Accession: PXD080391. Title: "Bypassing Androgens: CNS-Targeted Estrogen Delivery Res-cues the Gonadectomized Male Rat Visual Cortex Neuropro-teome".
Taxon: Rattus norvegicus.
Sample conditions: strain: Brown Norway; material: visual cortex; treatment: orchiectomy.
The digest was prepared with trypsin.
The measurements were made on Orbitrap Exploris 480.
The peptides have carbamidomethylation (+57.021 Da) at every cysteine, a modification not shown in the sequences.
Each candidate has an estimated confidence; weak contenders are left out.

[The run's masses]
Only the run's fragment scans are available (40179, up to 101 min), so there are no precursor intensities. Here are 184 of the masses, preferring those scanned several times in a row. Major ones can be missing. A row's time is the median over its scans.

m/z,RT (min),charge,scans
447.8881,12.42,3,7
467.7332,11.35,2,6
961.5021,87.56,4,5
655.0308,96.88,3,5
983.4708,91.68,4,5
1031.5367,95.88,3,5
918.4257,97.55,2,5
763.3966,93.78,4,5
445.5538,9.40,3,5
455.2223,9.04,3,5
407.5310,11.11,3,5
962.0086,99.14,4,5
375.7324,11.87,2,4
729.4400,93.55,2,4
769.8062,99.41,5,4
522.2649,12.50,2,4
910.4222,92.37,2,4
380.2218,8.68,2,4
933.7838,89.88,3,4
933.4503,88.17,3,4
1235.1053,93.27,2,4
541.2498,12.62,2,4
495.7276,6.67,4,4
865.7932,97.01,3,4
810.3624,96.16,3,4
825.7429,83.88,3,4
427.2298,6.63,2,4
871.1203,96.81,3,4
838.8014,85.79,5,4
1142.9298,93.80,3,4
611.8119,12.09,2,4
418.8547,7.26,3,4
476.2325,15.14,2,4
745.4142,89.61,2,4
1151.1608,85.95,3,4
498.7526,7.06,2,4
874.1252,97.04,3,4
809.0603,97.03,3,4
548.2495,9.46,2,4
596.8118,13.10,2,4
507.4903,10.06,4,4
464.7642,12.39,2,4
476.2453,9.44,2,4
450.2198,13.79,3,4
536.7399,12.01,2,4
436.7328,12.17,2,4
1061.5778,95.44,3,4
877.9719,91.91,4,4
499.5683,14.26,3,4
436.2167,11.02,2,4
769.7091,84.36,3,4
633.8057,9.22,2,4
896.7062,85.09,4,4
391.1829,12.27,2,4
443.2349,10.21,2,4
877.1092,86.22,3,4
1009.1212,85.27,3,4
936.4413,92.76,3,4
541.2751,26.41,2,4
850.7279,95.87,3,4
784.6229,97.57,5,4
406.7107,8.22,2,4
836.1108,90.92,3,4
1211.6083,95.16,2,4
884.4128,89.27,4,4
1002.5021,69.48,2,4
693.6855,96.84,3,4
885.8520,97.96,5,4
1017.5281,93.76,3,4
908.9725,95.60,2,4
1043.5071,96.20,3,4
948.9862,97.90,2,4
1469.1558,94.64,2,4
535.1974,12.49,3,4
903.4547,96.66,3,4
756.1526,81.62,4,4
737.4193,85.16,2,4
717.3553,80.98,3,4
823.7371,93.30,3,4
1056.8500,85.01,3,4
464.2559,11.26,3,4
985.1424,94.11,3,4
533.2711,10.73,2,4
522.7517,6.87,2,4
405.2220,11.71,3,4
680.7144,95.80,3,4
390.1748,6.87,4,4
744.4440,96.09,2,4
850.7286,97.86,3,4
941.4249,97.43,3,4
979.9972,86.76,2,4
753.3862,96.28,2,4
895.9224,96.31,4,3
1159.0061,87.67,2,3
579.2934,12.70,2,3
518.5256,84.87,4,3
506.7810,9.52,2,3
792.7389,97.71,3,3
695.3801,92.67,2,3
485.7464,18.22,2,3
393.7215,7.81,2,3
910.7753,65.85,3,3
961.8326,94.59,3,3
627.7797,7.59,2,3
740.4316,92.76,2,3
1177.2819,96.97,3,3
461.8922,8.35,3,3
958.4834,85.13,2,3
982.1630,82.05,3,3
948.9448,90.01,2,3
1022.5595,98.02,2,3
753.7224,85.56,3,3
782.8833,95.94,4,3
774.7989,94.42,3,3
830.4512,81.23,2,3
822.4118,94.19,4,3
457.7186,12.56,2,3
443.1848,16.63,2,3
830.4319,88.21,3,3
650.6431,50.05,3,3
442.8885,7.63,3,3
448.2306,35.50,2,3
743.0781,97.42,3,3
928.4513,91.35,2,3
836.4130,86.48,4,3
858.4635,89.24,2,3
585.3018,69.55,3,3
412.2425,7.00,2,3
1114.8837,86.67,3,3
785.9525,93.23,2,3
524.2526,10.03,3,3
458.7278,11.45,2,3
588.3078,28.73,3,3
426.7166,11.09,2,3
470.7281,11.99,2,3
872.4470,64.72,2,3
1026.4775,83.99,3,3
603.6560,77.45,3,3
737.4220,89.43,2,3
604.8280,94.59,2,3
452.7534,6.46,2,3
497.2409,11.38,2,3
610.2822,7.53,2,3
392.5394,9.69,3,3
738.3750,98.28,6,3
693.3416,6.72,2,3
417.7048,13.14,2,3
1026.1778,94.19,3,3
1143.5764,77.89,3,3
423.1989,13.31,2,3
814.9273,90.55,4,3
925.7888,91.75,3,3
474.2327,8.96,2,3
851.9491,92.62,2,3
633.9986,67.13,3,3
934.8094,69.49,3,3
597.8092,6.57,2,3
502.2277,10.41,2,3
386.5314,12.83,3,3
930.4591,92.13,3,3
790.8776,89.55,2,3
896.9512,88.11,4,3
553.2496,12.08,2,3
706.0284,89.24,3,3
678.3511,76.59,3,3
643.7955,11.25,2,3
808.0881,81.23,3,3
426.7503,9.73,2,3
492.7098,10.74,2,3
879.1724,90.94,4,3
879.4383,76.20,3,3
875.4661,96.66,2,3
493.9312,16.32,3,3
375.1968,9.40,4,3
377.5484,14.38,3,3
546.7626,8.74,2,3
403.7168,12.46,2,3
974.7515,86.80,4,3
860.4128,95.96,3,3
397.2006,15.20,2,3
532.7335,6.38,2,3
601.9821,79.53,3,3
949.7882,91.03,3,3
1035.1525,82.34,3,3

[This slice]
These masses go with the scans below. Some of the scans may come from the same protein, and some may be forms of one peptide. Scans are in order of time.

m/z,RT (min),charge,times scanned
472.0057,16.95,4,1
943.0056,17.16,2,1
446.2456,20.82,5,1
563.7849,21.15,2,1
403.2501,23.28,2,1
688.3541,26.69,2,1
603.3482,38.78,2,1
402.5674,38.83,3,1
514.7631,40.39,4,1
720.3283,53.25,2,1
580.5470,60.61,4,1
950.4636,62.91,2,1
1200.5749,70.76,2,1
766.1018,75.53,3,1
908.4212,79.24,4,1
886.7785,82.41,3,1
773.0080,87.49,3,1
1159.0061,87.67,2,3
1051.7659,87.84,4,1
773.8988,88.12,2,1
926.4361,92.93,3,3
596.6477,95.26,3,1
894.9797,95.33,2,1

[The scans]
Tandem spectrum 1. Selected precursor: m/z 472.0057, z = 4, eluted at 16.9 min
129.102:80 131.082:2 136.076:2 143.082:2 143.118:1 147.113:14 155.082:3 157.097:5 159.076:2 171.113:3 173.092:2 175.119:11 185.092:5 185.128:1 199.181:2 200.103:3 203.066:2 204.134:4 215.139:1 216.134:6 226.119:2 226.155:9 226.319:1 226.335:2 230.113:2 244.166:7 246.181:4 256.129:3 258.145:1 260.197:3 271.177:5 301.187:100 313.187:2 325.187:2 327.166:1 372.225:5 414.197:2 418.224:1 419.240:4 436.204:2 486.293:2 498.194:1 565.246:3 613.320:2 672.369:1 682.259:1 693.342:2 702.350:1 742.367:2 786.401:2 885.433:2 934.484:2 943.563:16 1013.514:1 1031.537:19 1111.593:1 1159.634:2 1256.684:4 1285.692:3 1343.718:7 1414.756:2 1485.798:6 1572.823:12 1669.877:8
Suggested sequence: SKPSAASPKPGALKESSDK
Assignment confidence: firm, 99%
Annotated peaks:
- y1-H2O, 129.102
- y1, 147.113
- b3++, 157.097
- b2, 216.134
- int(PGA), 226.119
- int(SAA), 230.113
- int(PSA), 256.129
- b3, 313.187
- int(PSAA), 327.166
- int(PSAAS), 414.197
- y17++++, 418.224
- y4, 436.204
- y5, 565.246
- y13++, 672.369
- y6, 693.342
- y9, 934.484
- y10, 1031.537
- y11, 1159.634
- y12, 1256.684
- y13, 1343.718
- y14, 1414.756
- y15, 1485.798
- y16, 1572.823
- y17, 1669.877

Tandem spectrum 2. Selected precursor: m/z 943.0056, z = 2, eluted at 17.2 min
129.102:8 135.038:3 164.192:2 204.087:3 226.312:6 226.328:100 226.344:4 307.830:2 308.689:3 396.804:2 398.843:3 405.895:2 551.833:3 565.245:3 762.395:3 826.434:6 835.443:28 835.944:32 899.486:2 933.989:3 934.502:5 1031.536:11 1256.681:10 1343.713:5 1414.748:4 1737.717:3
The same neutral mass as scan 1, in a different charge state and at about the same time. The peaks in common include that scan's y5, y10, y12, y13 and y14.
Suggested sequence: SKPSAASPKPGALKESSDK
Assignment confidence: good, 90%
Annotated peaks:
- y1-H2O, 129.102
- y5, 565.245
- y17-H2O++, 826.434
- y17++, 835.443
- y17++ isotope, 835.944
- y18++, 899.486
- precursor-H2O++, 933.989
- y10, 1031.536
- y12, 1256.681
- y13, 1343.713
- y14, 1414.748

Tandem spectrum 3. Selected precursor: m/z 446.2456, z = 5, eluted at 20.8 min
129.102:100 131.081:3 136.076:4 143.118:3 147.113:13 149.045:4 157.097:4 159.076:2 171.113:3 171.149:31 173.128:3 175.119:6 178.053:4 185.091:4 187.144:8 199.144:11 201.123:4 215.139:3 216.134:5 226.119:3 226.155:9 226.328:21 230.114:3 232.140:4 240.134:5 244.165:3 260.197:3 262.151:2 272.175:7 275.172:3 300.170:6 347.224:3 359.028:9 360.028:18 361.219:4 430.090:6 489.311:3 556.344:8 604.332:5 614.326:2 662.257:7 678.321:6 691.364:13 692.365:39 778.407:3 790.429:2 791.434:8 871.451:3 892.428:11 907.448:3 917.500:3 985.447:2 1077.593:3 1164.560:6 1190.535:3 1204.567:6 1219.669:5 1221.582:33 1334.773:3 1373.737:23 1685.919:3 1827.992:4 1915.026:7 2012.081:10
Relative to scan 2, this peptide measures about 342.19 Da heavier. Moved by the same mass: scan 2's y5 to 907.448 (y8 here), y10 to 1373.737 (y13 here), y13 to 1685.919 (y16 here).
Suggested sequence: SKPSAASPKPGALKESSDKVSR
Assignment confidence: firm, 99%
Annotated peaks:
- b3++, 157.097
- y1, 175.119
- b2, 216.134
- y2, 262.151
- y3, 361.219
- y4, 489.311
- y7, 778.407
- y15-NH3++, 791.434
- y8, 907.448
- y11, 1219.669
- y13, 1373.737
- y16, 1685.919
- y18, 1827.992
- y19, 1915.026
- y20, 2012.081

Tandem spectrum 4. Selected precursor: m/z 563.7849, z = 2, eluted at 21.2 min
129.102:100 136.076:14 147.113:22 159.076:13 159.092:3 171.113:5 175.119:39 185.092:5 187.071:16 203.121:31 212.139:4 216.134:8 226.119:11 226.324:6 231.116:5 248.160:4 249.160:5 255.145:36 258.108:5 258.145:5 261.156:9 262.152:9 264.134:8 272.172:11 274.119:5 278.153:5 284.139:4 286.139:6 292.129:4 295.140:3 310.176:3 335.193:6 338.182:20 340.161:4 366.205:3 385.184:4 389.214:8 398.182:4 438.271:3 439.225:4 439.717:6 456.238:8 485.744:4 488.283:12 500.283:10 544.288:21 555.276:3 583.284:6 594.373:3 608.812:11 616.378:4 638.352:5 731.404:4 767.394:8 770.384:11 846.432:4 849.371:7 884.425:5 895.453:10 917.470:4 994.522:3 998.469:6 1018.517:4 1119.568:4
Suggested sequence: KNNPEPWNK
Assignment confidence: firm, 99%
Annotated peaks:
- y1-H2O, 129.102
- y1, 147.113
- Imm-W, 159.092
- b2-NH3, 226.119
- y2, 261.156
- y4-NH3++, 264.134
- b3-NH3, 340.161
- y4, 544.288
- precursor-NH3++, 555.276
- b5, 583.284
- y6, 770.384
- y7, 884.425
- y8, 998.469
Apparently also in the isolation window: MVQEAEKYK/2 at m/z 563.28, with b2 231.116, y2 310.176, y3 438.271, y5 638.352, y6 767.394, y7 895.453, y8 994.522

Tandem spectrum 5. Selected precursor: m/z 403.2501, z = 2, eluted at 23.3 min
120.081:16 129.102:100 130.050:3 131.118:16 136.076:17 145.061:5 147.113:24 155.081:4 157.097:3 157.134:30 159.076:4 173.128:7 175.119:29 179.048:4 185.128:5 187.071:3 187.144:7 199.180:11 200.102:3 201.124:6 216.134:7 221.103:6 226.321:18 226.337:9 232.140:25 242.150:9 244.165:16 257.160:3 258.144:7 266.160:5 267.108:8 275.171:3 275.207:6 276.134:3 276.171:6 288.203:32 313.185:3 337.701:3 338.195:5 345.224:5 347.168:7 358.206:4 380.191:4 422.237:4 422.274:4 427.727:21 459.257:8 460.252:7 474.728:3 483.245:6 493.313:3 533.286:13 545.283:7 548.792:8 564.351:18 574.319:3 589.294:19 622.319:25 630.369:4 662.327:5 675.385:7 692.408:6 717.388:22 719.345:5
Suggested sequence: QLAAFKK
Assignment confidence: good, 85%
Annotated peaks:
- Imm-F, 120.081
- y1-H2O, 129.102
- y1, 147.113
- b2, 242.150
- y2, 275.207
- b3, 313.185
- y3, 422.274
- y4, 493.313
- y5, 564.351
Apparently also in the isolation window: LLEHKEIDGR/3 at m/z 403.89, with y1 175.119, y2 232.140, y3 347.168, y4 460.252, y5 589.294, y6 717.388

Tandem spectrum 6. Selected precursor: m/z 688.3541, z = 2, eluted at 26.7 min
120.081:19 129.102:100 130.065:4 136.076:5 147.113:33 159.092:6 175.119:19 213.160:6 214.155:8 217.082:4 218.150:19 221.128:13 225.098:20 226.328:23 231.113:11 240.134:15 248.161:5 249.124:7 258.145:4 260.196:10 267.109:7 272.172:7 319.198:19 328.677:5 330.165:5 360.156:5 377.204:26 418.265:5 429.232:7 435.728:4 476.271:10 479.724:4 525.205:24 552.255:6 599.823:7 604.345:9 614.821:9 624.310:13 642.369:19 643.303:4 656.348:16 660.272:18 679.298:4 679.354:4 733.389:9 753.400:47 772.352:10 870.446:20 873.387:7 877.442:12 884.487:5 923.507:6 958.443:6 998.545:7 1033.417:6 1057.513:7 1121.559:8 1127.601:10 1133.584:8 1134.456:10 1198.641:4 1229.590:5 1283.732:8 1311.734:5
Suggested sequence: FTEKHEWVTAK
Assignment confidence: firm, 99%
Annotated peaks:
- Imm-F, 120.081
- y1-H2O, 129.102
- y1, 147.113
- Imm-W, 159.092
- y2, 218.150
- a2, 221.128
- b2-H2O, 231.113
- b2, 249.124
- y3, 319.198
- b3-H2O, 360.156
- y4, 418.265
- y7++, 435.728
- b7++, 479.724
- int(HEWV), 552.255
- y5, 604.345
- y10++, 614.821
- precursor-H2O++, 679.354
- y6, 733.389
- y7, 870.446
- b7, 958.443
- y8, 998.545
- b8, 1057.513
- b10, 1229.590

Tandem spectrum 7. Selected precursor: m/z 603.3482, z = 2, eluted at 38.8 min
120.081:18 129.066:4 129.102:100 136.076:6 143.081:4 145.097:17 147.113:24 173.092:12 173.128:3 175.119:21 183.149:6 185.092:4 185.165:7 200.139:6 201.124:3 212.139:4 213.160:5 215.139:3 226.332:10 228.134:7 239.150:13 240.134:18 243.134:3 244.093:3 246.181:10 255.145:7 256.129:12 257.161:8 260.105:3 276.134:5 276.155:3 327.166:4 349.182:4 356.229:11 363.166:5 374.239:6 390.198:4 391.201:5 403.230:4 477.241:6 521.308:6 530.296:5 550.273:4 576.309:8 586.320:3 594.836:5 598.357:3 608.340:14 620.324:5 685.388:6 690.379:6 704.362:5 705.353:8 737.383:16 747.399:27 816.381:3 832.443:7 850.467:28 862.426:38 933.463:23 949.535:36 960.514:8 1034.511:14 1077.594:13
Suggested sequence: KQVLESFQVK
Assignment confidence: firm, 99%
Annotated peaks:
- Imm-F, 120.081
- y1-H2O, 129.102
- y1, 147.113
- b2-H2O, 239.150
- b2-NH3, 240.134
- y2, 246.181
- b2, 257.161
- b3, 356.229
- int(SFQ), 363.166
- y3, 374.239
- y4, 521.308
- b9++, 530.296
- precursor-NH3++, 594.836
- b5, 598.357
- y5, 608.340
- b6, 685.388
- y6, 737.383
- y7, 850.467
- y8, 949.535
- b8, 960.514
- y9, 1077.594
Apparently also in the isolation window: ATTADGSSILDR/2 at m/z 603.80, with b2 173.092, y1 175.119, y3 403.230, y6 690.379, y7 747.399, y8 862.426, y9 933.463, y10 1034.511

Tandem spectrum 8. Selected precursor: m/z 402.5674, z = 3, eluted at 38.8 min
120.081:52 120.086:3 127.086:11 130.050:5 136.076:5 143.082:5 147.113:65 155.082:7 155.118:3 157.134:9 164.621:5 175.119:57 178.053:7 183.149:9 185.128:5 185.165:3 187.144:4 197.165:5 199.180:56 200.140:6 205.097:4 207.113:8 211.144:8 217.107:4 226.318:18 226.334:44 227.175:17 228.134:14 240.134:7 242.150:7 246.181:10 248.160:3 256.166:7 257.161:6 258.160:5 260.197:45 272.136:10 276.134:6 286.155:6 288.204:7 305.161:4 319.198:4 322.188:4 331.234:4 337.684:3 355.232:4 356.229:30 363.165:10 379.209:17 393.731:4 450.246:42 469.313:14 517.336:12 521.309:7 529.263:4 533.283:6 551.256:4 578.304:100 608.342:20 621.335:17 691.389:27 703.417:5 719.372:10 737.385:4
Same neutral mass as scan 7, in a different charge state and at about the same time. Shared peaks include scan 7's b2, b3, y1, y2, y4, y5 and y6.
Suggested sequence: KQVLESFQVK
Assignment confidence: firm, 99%
Annotated peaks:
- b2-H2O++, 120.081
- y1, 147.113
- b2-NH3, 240.134
- y2, 246.181
- b2, 257.161
- b3, 356.229
- int(SFQ), 363.165
- b4, 469.313
- y4, 521.309
- y5, 608.342
- y6-H2O, 719.372
- y6, 737.385

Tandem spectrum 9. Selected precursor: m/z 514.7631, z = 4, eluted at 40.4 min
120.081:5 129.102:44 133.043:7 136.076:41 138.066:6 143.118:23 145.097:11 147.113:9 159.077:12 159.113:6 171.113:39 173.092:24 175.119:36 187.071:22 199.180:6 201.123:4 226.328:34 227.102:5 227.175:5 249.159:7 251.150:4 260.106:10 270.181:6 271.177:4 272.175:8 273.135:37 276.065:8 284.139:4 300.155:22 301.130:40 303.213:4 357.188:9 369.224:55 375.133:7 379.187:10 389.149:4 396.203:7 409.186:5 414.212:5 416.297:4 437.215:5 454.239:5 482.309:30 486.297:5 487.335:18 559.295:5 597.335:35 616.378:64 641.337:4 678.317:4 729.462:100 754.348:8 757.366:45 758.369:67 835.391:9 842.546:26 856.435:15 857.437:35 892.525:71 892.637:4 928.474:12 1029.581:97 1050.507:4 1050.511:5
Suggested sequence: KNNPEPWNKLGPNEQYK
Assignment confidence: good, 90%
Annotated peaks:
- y1-H2O, 129.102
- Imm-Y, 136.076
- y1, 147.113
- y4++, 284.139
- b3, 357.188
- b4-NH3, 437.215
- b4, 454.239
- y7, 835.391
Apparently also in the isolation window: GELLEAIKR/2 at m/z 514.81, with y1 175.119, b2 187.071, b3 300.155, y2 303.213, y3 416.297, y4 487.335, y5 616.378, y6 729.462, y7 842.546

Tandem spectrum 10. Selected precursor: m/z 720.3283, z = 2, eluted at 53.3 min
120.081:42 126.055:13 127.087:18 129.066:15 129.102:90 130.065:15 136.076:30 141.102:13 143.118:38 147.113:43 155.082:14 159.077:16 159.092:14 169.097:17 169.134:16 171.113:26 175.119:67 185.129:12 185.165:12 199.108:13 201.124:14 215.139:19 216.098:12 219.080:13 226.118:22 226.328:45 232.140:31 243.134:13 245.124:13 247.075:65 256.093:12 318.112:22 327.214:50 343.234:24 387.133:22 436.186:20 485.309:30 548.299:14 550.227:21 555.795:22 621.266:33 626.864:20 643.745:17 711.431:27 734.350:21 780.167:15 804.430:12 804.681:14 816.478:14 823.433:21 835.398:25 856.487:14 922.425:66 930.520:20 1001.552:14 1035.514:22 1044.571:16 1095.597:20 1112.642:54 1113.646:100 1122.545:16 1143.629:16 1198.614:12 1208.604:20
Suggested sequence: MDASLSTLANCEK
Assignment confidence: firm, 99%
Annotated peaks:
- y1-H2O, 129.102
- y1, 147.113
- a2, 219.080
- b2, 247.075
- b3, 318.112
- b4-H2O, 387.133
- y3, 436.186
- y4, 550.227
- y5, 621.266
- y6, 734.350
- y7, 835.398
- y8, 922.425
- y9, 1035.514
- y10, 1122.545

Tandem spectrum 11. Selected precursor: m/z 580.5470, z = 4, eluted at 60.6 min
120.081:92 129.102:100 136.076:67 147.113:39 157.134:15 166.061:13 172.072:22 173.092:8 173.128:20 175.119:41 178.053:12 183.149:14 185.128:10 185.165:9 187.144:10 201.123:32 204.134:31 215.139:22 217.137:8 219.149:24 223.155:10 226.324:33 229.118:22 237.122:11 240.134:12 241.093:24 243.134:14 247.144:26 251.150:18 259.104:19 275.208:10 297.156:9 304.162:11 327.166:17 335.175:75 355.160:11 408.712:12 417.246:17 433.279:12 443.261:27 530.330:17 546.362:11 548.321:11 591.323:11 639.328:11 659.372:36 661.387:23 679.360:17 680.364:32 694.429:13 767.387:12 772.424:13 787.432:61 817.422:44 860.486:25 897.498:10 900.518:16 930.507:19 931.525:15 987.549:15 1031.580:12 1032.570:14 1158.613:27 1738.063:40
Suggested sequence: KHELMQYDLETAAQDLASKK
Assignment confidence: firm, 99%
Annotated peaks:
- y1-H2O, 129.102
- Imm-Y, 136.076
- y1, 147.113
- y2, 275.208
- y4, 433.279
- y5, 546.362
- b5, 639.328
- y6, 661.387
- b6, 767.387
- y7-NH3, 772.424
- y8, 860.486
- y9, 931.525
- y10, 1032.570

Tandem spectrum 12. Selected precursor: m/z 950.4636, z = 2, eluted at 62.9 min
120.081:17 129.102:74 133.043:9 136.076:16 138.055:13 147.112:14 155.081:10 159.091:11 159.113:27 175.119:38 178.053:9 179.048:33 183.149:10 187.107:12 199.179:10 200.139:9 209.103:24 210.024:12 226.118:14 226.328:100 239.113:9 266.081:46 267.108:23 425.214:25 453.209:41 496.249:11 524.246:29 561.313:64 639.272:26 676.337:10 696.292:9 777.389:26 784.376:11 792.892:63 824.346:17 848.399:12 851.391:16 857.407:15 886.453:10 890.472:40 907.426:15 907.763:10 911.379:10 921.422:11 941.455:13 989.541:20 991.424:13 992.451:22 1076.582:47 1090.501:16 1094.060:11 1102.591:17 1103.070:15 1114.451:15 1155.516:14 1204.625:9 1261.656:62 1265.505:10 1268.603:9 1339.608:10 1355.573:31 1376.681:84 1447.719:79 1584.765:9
Suggested sequence: SVEHADGQSVLTDSLWR
Assignment confidence: firm, 99%
Annotated peaks:
- Imm-W, 159.091
- a2, 159.113
- y1, 175.119
- b2, 187.107
- int(HA), 209.103
- int(EH-CO), 239.113
- int(EH), 267.108
- a4, 425.214
- b4, 453.209
- a5, 496.249
- b5, 524.246
- y4, 561.313
- b6, 639.272
- y5, 676.337
- b7, 696.292
- y6, 777.389
- y14-NH3++, 784.376
- y14++, 792.892
- b8, 824.346
- y15-H2O++, 848.399
- y15++, 857.407
- y7, 890.472
- b9, 911.379
- precursor-H2O++, 941.455
- y8, 989.541
- b10-H2O, 992.451
- y9, 1076.582
- y10, 1204.625
- y11, 1261.656
- b13, 1339.608
- y12, 1376.681
- y13, 1447.719
- y14, 1584.765

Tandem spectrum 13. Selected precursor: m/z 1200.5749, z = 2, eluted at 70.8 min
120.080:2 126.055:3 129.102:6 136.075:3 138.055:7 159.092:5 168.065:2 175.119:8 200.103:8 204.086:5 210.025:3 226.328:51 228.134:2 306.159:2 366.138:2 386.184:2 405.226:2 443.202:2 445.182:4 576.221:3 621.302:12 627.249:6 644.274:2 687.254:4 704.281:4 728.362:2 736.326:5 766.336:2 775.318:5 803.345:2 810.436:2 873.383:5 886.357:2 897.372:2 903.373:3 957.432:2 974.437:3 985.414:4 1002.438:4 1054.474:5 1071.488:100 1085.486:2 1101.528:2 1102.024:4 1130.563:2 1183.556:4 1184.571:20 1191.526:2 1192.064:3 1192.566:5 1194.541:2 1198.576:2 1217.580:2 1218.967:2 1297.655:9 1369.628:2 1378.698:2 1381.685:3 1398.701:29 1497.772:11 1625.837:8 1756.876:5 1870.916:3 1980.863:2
Suggested sequence: AQWGSNMQVTLIPTHDSEVMR
Assignment confidence: firm, 99%
Annotated peaks:
- Imm-W, 159.092
- y1, 175.119
- b2, 200.103
- int(QV), 228.134
- y2, 306.159
- b3, 386.184
- y3, 405.226
- b4, 443.202
- int(WGSN), 445.182
- y5, 621.302
- b6-NH3, 627.249
- b6, 644.274
- y6, 736.326
- b7, 775.318
- y7, 873.383
- b8-NH3, 886.357
- b8, 903.373
- y8, 974.437
- b9-NH3, 985.414
- b9, 1002.438
- y9-NH3, 1054.474
- y9, 1071.488
- b10-H2O, 1085.486
- y10, 1184.571
- precursor-NH3++, 1192.064
- precursor-NH3++ isotope, 1192.566
- b11-H2O, 1198.576
- y11, 1297.655
- y12-NH3, 1381.685
- y12, 1398.701
- y13, 1497.772
- y14, 1625.837
- y15, 1756.876
- y16, 1870.916

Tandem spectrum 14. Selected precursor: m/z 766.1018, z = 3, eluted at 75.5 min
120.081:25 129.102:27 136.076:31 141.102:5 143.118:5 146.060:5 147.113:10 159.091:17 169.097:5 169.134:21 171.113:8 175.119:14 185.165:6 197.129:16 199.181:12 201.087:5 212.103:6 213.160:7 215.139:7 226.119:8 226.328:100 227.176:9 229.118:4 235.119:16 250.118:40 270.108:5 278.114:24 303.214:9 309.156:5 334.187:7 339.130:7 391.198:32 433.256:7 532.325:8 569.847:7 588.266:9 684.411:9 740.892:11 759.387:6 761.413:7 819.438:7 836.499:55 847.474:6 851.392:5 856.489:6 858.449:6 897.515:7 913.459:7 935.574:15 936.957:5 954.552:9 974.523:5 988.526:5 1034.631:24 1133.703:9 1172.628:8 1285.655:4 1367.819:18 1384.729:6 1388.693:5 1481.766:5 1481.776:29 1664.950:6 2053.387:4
Suggested sequence: NYLLVYYPHVVVPPLPEKR
Assignment confidence: firm, 99%
Annotated peaks:
- Imm-Y, 136.076
- y1, 175.119
- a2, 250.118
- b2, 278.114
- y2, 303.214
- int(PHV), 334.187
- b3, 391.198
- int(PHVV), 433.256
- int(PHVVV), 532.325
- y12++, 684.411
- b14-NH3++, 819.438
- y7, 836.499
- y14++, 847.474
- y8, 935.574
- y9, 1034.631
- y10, 1133.703
- y12, 1367.819

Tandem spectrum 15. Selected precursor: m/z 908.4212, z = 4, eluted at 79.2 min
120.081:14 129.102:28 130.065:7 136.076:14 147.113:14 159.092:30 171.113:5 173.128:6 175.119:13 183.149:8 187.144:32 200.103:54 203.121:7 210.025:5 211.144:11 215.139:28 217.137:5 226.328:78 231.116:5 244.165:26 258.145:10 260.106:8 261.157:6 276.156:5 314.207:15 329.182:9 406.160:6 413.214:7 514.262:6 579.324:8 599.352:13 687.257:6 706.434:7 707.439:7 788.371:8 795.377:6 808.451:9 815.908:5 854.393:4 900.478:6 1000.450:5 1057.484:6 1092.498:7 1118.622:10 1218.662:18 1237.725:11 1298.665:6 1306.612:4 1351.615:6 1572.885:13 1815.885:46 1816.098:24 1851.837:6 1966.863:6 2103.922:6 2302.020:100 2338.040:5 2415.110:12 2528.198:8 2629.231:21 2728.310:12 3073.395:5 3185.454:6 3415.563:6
Relative to scan 13, the neutral mass is about 1230.52 Da heavier. The peaks in common include that scan's b2. Shifted by that mass: scan 13's y5 to 1851.837 (y14 here), y6 to 1966.863 (y15 here), y7 to 2103.922 (y16 here), y9 to 2302.020 (y18 here), y10 to 2415.110 (y19 here).
Suggested sequence: AQWGSNMQVTLIPTHDSEVMREWYQETHEK
Assignment confidence: good, 90%
Annotated peaks:
- y1-H2O, 129.102
- Imm-Y, 136.076
- y1, 147.113
- Imm-W, 159.092
- b2, 200.103
- y2-H2O, 258.145
- y2, 276.156
- int(VTL), 314.207
- y3, 413.214
- y4, 514.262
- y21-NH3++, 1306.612
- y14, 1851.837
- y15, 1966.863
- y16, 2103.922
- y18, 2302.020
- y19, 2415.110
- y20, 2528.198
- y21, 2629.231
- y22, 2728.310
Apparently also in the isolation window: SVAAIHPSLEIPMLIPK/2 at m/z 908.52, with y2 244.165, b4 329.182, b6 579.324, b11 1118.622, y11 1237.725, b15 1572.885

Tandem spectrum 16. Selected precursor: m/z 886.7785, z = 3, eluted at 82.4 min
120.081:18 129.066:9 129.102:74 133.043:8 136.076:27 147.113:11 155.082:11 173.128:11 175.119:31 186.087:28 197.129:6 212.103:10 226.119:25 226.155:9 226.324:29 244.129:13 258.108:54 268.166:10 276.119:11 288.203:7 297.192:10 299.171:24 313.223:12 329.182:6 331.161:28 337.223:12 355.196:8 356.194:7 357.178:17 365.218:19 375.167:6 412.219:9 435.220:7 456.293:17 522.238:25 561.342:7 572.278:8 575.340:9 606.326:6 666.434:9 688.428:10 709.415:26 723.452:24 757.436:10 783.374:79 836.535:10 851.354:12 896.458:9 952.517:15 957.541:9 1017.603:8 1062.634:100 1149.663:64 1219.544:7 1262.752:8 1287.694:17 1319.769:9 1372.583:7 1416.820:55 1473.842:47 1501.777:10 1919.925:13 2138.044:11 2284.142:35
Suggested sequence: SSTVPPGLPVYLDLCYIPNHSNSK
Assignment confidence: good, 90%
Annotated peaks:
- y1-H2O, 129.102
- Imm-C(cam), 133.043
- Imm-Y, 136.076
- y1, 147.113
- b3-H2O, 258.108
- int(PGL), 268.166
- b3, 276.119
- y3-NH3, 331.161
- b4-H2O, 357.178
- int(PPGL), 365.218
- y4, 435.220
- int(PPGLPV), 561.342
- y5, 572.278
- y7, 783.374
- y8, 896.458
- y10, 1219.544
- y16, 1919.925
- y20, 2284.142
Apparently also in the isolation window: NALGPGLSPELGPLPALR/2 at m/z 886.51, with y1 175.119, b2 186.087, y2 288.203, b3 299.171, b4 356.194, y4 456.293, y6 666.434, y7 723.452, y8 836.535, y10 1062.634, y11 1149.663, y12 1262.752, y13 1319.769, y14 1416.820, y15 1473.842

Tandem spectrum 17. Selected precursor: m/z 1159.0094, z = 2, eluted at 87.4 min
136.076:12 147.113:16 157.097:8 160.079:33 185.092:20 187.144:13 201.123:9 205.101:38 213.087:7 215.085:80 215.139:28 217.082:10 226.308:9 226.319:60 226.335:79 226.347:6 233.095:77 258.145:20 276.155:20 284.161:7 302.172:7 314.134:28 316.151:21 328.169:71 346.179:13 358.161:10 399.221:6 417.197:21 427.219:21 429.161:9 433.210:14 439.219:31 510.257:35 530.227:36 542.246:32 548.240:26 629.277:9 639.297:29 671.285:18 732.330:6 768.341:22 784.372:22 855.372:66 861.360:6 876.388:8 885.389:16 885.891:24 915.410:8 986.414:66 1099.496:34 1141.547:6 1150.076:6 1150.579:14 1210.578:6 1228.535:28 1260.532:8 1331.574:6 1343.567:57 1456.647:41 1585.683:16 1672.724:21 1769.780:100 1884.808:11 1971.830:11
Suggested sequence: MTLSDPSELDELMSEEAYEK
Assignment confidence: firm, 99%
Annotated peaks:
- Imm-Y, 136.076
- y1, 147.113
- int(PS-CO), 157.097
- int(PS), 185.092
- int(TL-CO), 187.144
- int(LS), 201.123
- a2, 205.101
- int(DP), 213.087
- b2-H2O, 215.085
- int(TL), 215.139
- int(SE), 217.082
- b2, 233.095
- y2-H2O, 258.145
- y2, 276.155
- int(TLS-H2O), 284.161
- int(TLS), 302.172
- int(PSE), 314.134
- int(LSD), 316.151
- b3-H2O, 328.169
- b3, 346.179
- int(ELD), 358.161
- int(TLSD), 417.197
- int(PSEL), 427.219
- int(DPSE), 429.161
- b4, 433.210
- y3, 439.219
- y4, 510.257
- b5-H2O, 530.227
- int(PSELD), 542.246
- b5, 548.240
- y5, 639.297
- int(PSELDE), 671.285
- b7, 732.330
- y6, 768.341
- y7, 855.372
- b8, 861.360
- y15-H2O++, 876.388
- y15++, 885.389
- y15++ isotope, 885.891
- y8, 986.414
- y9, 1099.496
- y10, 1228.535
- y11, 1343.567
- y12, 1456.647
- y13, 1585.683
- y14, 1672.724
- y15, 1769.780
- y16, 1884.808
- y17, 1971.830

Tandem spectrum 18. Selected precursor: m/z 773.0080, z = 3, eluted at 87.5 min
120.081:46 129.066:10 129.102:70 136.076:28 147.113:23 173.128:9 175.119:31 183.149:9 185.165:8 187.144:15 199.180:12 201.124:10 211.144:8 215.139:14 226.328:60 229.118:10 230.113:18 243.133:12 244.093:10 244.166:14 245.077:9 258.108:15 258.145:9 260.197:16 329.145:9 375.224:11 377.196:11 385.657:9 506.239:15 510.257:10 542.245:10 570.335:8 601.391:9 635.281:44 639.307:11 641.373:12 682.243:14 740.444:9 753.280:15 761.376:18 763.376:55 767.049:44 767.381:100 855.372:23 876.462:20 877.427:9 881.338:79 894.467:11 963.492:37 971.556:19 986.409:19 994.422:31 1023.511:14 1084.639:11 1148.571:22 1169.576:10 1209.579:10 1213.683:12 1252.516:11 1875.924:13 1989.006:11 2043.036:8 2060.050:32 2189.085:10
Same neutral mass as scan 17, in a different charge state and at about the same time. The peaks in common include that scan's y1, y4, y5, y7 and y8.
Suggested sequence: MTLSDPSELDELMSEEAYEK
Assignment confidence: good, 90%
Annotated peaks:
- y1-H2O, 129.102
- Imm-Y, 136.076
- y1, 147.113
- y2-H2O, 258.145
- y4, 510.257
- y5, 639.307
- y7, 855.372
- y8, 986.409

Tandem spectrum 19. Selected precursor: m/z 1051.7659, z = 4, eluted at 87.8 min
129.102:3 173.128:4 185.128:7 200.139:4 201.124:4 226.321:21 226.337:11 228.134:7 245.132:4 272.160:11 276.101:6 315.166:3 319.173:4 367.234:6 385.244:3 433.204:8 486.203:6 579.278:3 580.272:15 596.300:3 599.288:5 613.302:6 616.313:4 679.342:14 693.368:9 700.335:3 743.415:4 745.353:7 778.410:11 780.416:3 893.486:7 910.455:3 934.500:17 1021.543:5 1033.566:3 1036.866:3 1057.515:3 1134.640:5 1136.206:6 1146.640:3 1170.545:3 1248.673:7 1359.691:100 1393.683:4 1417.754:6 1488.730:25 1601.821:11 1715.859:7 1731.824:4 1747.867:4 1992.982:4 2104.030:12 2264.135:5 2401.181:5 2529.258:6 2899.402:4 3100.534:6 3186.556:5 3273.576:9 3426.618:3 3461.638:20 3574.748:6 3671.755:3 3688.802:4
Suggested sequence: no confident match
Part of the spectrum fits: GMSLNLEPDNVGVVVFGNDK/2 at m/z 1052.52, with b3 276.101, y4 433.204, y5 580.272, b6 616.313, y6 679.342, b7 745.353, y7 778.410, y9 934.500, y10 1033.566, b11 1170.545, y13 1359.691, y14 1488.730, y15 1601.821, y16 1715.859

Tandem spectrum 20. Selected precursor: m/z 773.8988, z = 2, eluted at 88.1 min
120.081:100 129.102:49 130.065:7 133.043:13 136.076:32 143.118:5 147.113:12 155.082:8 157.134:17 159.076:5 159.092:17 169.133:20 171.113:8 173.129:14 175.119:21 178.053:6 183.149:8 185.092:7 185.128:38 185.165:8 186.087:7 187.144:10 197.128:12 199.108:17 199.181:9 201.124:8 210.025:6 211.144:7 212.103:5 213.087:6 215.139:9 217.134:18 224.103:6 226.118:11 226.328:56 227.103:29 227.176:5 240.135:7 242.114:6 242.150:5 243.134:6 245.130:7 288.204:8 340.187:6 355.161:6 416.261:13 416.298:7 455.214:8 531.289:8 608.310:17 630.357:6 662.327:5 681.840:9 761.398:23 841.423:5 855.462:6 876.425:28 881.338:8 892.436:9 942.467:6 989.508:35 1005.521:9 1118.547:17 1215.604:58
Suggested sequence: IAFPELDMVDLQR
Assignment confidence: firm, 99%
Annotated peaks:
- Imm-F, 120.081
- a2, 157.134
- y1, 175.119
- b2, 185.128
- int(PE-CO), 199.108
- int(EL-CO), 215.139
- int(FP-CO), 217.134
- int(PE), 227.103
- int(LQ), 242.150
- int(EL), 243.134
- int(FP), 245.130
- int(PEL), 340.187
- y3, 416.261
- int(PELD), 455.214
- y4, 531.289
- y10++, 608.310
- y5, 630.357
- y11++, 681.840
- y6, 761.398
- y7, 876.425
- y8, 989.508
- y9, 1118.547
- y10, 1215.604

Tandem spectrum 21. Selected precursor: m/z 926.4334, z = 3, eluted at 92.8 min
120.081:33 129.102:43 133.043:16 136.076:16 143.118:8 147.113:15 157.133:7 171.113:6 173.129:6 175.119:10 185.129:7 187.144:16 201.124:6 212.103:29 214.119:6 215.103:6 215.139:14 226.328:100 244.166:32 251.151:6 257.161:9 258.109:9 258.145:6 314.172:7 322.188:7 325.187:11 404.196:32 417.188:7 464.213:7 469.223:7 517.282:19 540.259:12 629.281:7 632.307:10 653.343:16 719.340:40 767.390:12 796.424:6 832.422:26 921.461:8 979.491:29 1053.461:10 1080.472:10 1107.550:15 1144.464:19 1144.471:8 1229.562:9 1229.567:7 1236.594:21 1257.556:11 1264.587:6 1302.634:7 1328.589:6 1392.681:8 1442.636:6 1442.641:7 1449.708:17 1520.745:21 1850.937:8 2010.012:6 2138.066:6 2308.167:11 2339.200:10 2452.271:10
Suggested sequence: AIHM[Oxidation]ALNCCGIAGGVEQFISDICPK
Assignment confidence: firm, 99%
Annotated peaks:
- Imm-F, 120.081
- y1-H2O, 129.102
- Imm-C(cam), 133.043
- int(GI-CO), 143.118
- y1, 147.113
- a2, 157.133
- int(GI), 171.113
- int(IS-CO), 173.129
- b2, 185.129
- int(IS), 201.124
- int(GGV), 214.119
- y2, 244.166
- int(IH), 251.151
- int(EQ), 258.109
- b3, 322.188
- y3, 404.196
- b8++, 464.213
- b4, 469.223
- y4, 517.282
- b5, 540.259
- b11++, 629.281
- y5, 632.307
- b6, 653.343
- y6, 719.340
- b7, 767.390
- y7, 832.422
- y8, 979.491
- b10-CH4SO, 1080.472
- y9, 1107.550
- b10, 1144.471
- a11, 1229.562
- y10, 1236.594
- b11, 1257.556
- b12-CH4SO, 1264.587
- b12, 1328.589
- y12, 1392.681
- b14, 1442.636
- y13, 1449.708
- y14, 1520.745

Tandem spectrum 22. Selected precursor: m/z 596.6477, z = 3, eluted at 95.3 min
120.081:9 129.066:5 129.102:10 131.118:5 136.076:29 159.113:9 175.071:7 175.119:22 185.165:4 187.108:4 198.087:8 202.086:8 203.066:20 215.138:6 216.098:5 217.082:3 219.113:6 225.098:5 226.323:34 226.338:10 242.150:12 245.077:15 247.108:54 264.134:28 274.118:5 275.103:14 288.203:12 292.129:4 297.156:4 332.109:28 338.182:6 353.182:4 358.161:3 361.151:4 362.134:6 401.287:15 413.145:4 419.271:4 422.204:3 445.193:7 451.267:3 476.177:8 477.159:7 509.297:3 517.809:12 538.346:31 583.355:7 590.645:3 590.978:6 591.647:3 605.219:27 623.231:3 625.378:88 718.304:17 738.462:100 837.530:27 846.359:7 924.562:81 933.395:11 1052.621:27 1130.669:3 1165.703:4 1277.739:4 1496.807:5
Suggested sequence: QYSDELQSVISHLLR
Assignment confidence: firm, 99%
Annotated peaks:
- Imm-Y, 136.076
- int(SV-CO), 159.113
- int(SD-CO), 175.071
- y1, 175.119
- int(SV), 187.108
- int(QS-H2O), 198.087
- int(SD), 203.066
- int(QS), 216.098
- int(DE-CO), 217.082
- int(SH), 225.098
- int(LQ), 242.150
- int(DE), 245.077
- a2, 264.134
- b2-H2O, 274.118
- b2-NH3, 275.103
- y2, 288.203
- b2, 292.129
- int(SDE), 332.109
- int(ISH), 338.182
- int(DEL), 358.161
- b3-H2O, 361.151
- b3-NH3, 362.134
- y3, 401.287
- y7++, 419.271
- int(SDEL), 445.193
- int(ISHL), 451.267
- b4-H2O, 476.177
- b4-NH3, 477.159
- y9-H2O++, 517.809
- y4, 538.346
- y10++, 583.355
- precursor-H2O+++, 590.645
- precursor-H2O+++ isotope, 590.978
- b5-H2O, 605.219
- b5, 623.231
- y5, 625.378
- b6-H2O, 718.304
- y6, 738.462
- y7, 837.530
- b7-H2O, 846.359
- y8, 924.562
- b8-H2O, 933.395
- y9, 1052.621
- y10, 1165.703
- y13, 1496.807

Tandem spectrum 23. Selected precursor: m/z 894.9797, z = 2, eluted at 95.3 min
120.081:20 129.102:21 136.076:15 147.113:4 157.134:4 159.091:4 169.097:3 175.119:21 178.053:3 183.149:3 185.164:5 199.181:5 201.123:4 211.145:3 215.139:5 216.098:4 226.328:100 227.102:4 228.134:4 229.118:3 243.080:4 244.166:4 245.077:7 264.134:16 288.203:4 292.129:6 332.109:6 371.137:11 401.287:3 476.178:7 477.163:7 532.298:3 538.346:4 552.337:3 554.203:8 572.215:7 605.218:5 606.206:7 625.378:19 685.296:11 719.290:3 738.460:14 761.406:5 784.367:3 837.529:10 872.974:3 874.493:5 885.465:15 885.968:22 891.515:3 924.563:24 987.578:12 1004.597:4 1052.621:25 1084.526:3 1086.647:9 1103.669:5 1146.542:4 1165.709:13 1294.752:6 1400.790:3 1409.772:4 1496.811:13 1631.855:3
Suggested sequence: QYSDELQSVISHLLR with an M+1 precursor
Assignment confidence: good, 90%
Annotated peaks:
- Imm-Y, 136.076
- y1, 175.119
- int(IS), 201.123
- int(QS), 216.098
- int(DE), 245.077
- a2, 264.134
- y2, 288.203
- b2, 292.129
- int(SDE), 332.109
- y3, 401.287
- b4-H2O, 476.178
- b4-NH3, 477.163
- y4, 538.346
- b5-H2O, 605.218
- b5-NH3, 606.206
- y5, 625.378
- b6-NH3, 719.290
- y6, 738.460
- y7, 837.529
- precursor-H2O++, 885.465
- precursor-H2O++ isotope, 885.968
- y8, 924.563
- y9, 1052.621
- b10-NH3, 1146.542
- y10, 1165.709
- y11, 1294.752
- y12, 1409.772
- y13, 1496.811

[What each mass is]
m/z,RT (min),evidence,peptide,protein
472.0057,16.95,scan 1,SKPSAASPKPGALKESSDK,Map1b
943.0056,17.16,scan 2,SKPSAASPKPGALKESSDK,Map1b
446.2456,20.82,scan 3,SKPSAASPKPGALKESSDKVSR,Map1b
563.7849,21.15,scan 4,KNNPEPWNK,Ndufa4
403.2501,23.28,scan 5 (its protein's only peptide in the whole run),QLAAFKK,Apobec3 (rests on one peptide)
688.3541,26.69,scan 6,FTEKHEWVTAK,Gcsh
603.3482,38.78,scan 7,KQVLESFQVK,Cd9
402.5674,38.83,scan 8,KQVLESFQVK,Cd9
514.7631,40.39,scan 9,KNNPEPWNKLGPNEQYK,Ndufa4
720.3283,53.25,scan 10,MDASLSTLANCEK,Dnal1
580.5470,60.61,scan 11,KHELMQYDLETAAQDLASKK,Snx4
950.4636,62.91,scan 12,SVEHADGQSVLTDSLWR,Snx4
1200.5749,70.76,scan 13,AQWGSNMQVTLIPTHDSEVMR,Map1b
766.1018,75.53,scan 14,NYLLVYYPHVVVPPLPEKR,Snx4
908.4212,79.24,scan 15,AQWGSNMQVTLIPTHDSEVMREWYQETHEK,Map1b
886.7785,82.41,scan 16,SSTVPPGLPVYLDLCYIPNHSNSK,Map1b
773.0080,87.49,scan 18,MTLSDPSELDELMSEEAYEK,Gcsh
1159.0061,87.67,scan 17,MTLSDPSELDELMSEEAYEK,Gcsh
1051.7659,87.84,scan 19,unknown,-
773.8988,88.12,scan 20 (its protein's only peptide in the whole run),IAFPELDMVDLQR,Hdhd5 (rests on one peptide)
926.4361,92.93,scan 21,AIHM[Oxidation]ALNCCGIAGGVEQFISDICPK,Cd9
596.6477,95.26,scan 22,QYSDELQSVISHLLR,Snx4
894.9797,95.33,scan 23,QYSDELQSVISHLLR with an M+1 precursor,Snx4

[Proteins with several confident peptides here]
- Scans 1, 2, 3, 13, 15 and 16: 5 peptides of Microtubule-associated protein 1B (Map1b, P15205). These scans cover residues 2258-2279, 2340-2363 and 2403-2432 of its 2461 residues.
- Scans 4 and 9: 2 peptides of Cytochrome c oxidase subunit NDUFA4 (Ndufa4, A6IDY9). These scans cover residues 48-64 of its 82 residues.
- Scans 6, 17 and 18: 2 peptides of Glycine cleavage system H protein, mitochondrial (Gcsh, Q5I0P2). These scans cover residues 50-60 and 144-163 of its 170 residues.
- Scans 7, 8 and 21: 2 peptides of CD9 antigen (Cd9, P40241). These scans cover residues 143-177 of its 226 residues.
- Scans 11, 12, 14, 22 and 23: 4 peptides of Sorting nexin-4 (Snx4, A0A8I6AAD8). These scans cover residues 89-105, 115-133, 225-239 and 320-339 of its 461 residues.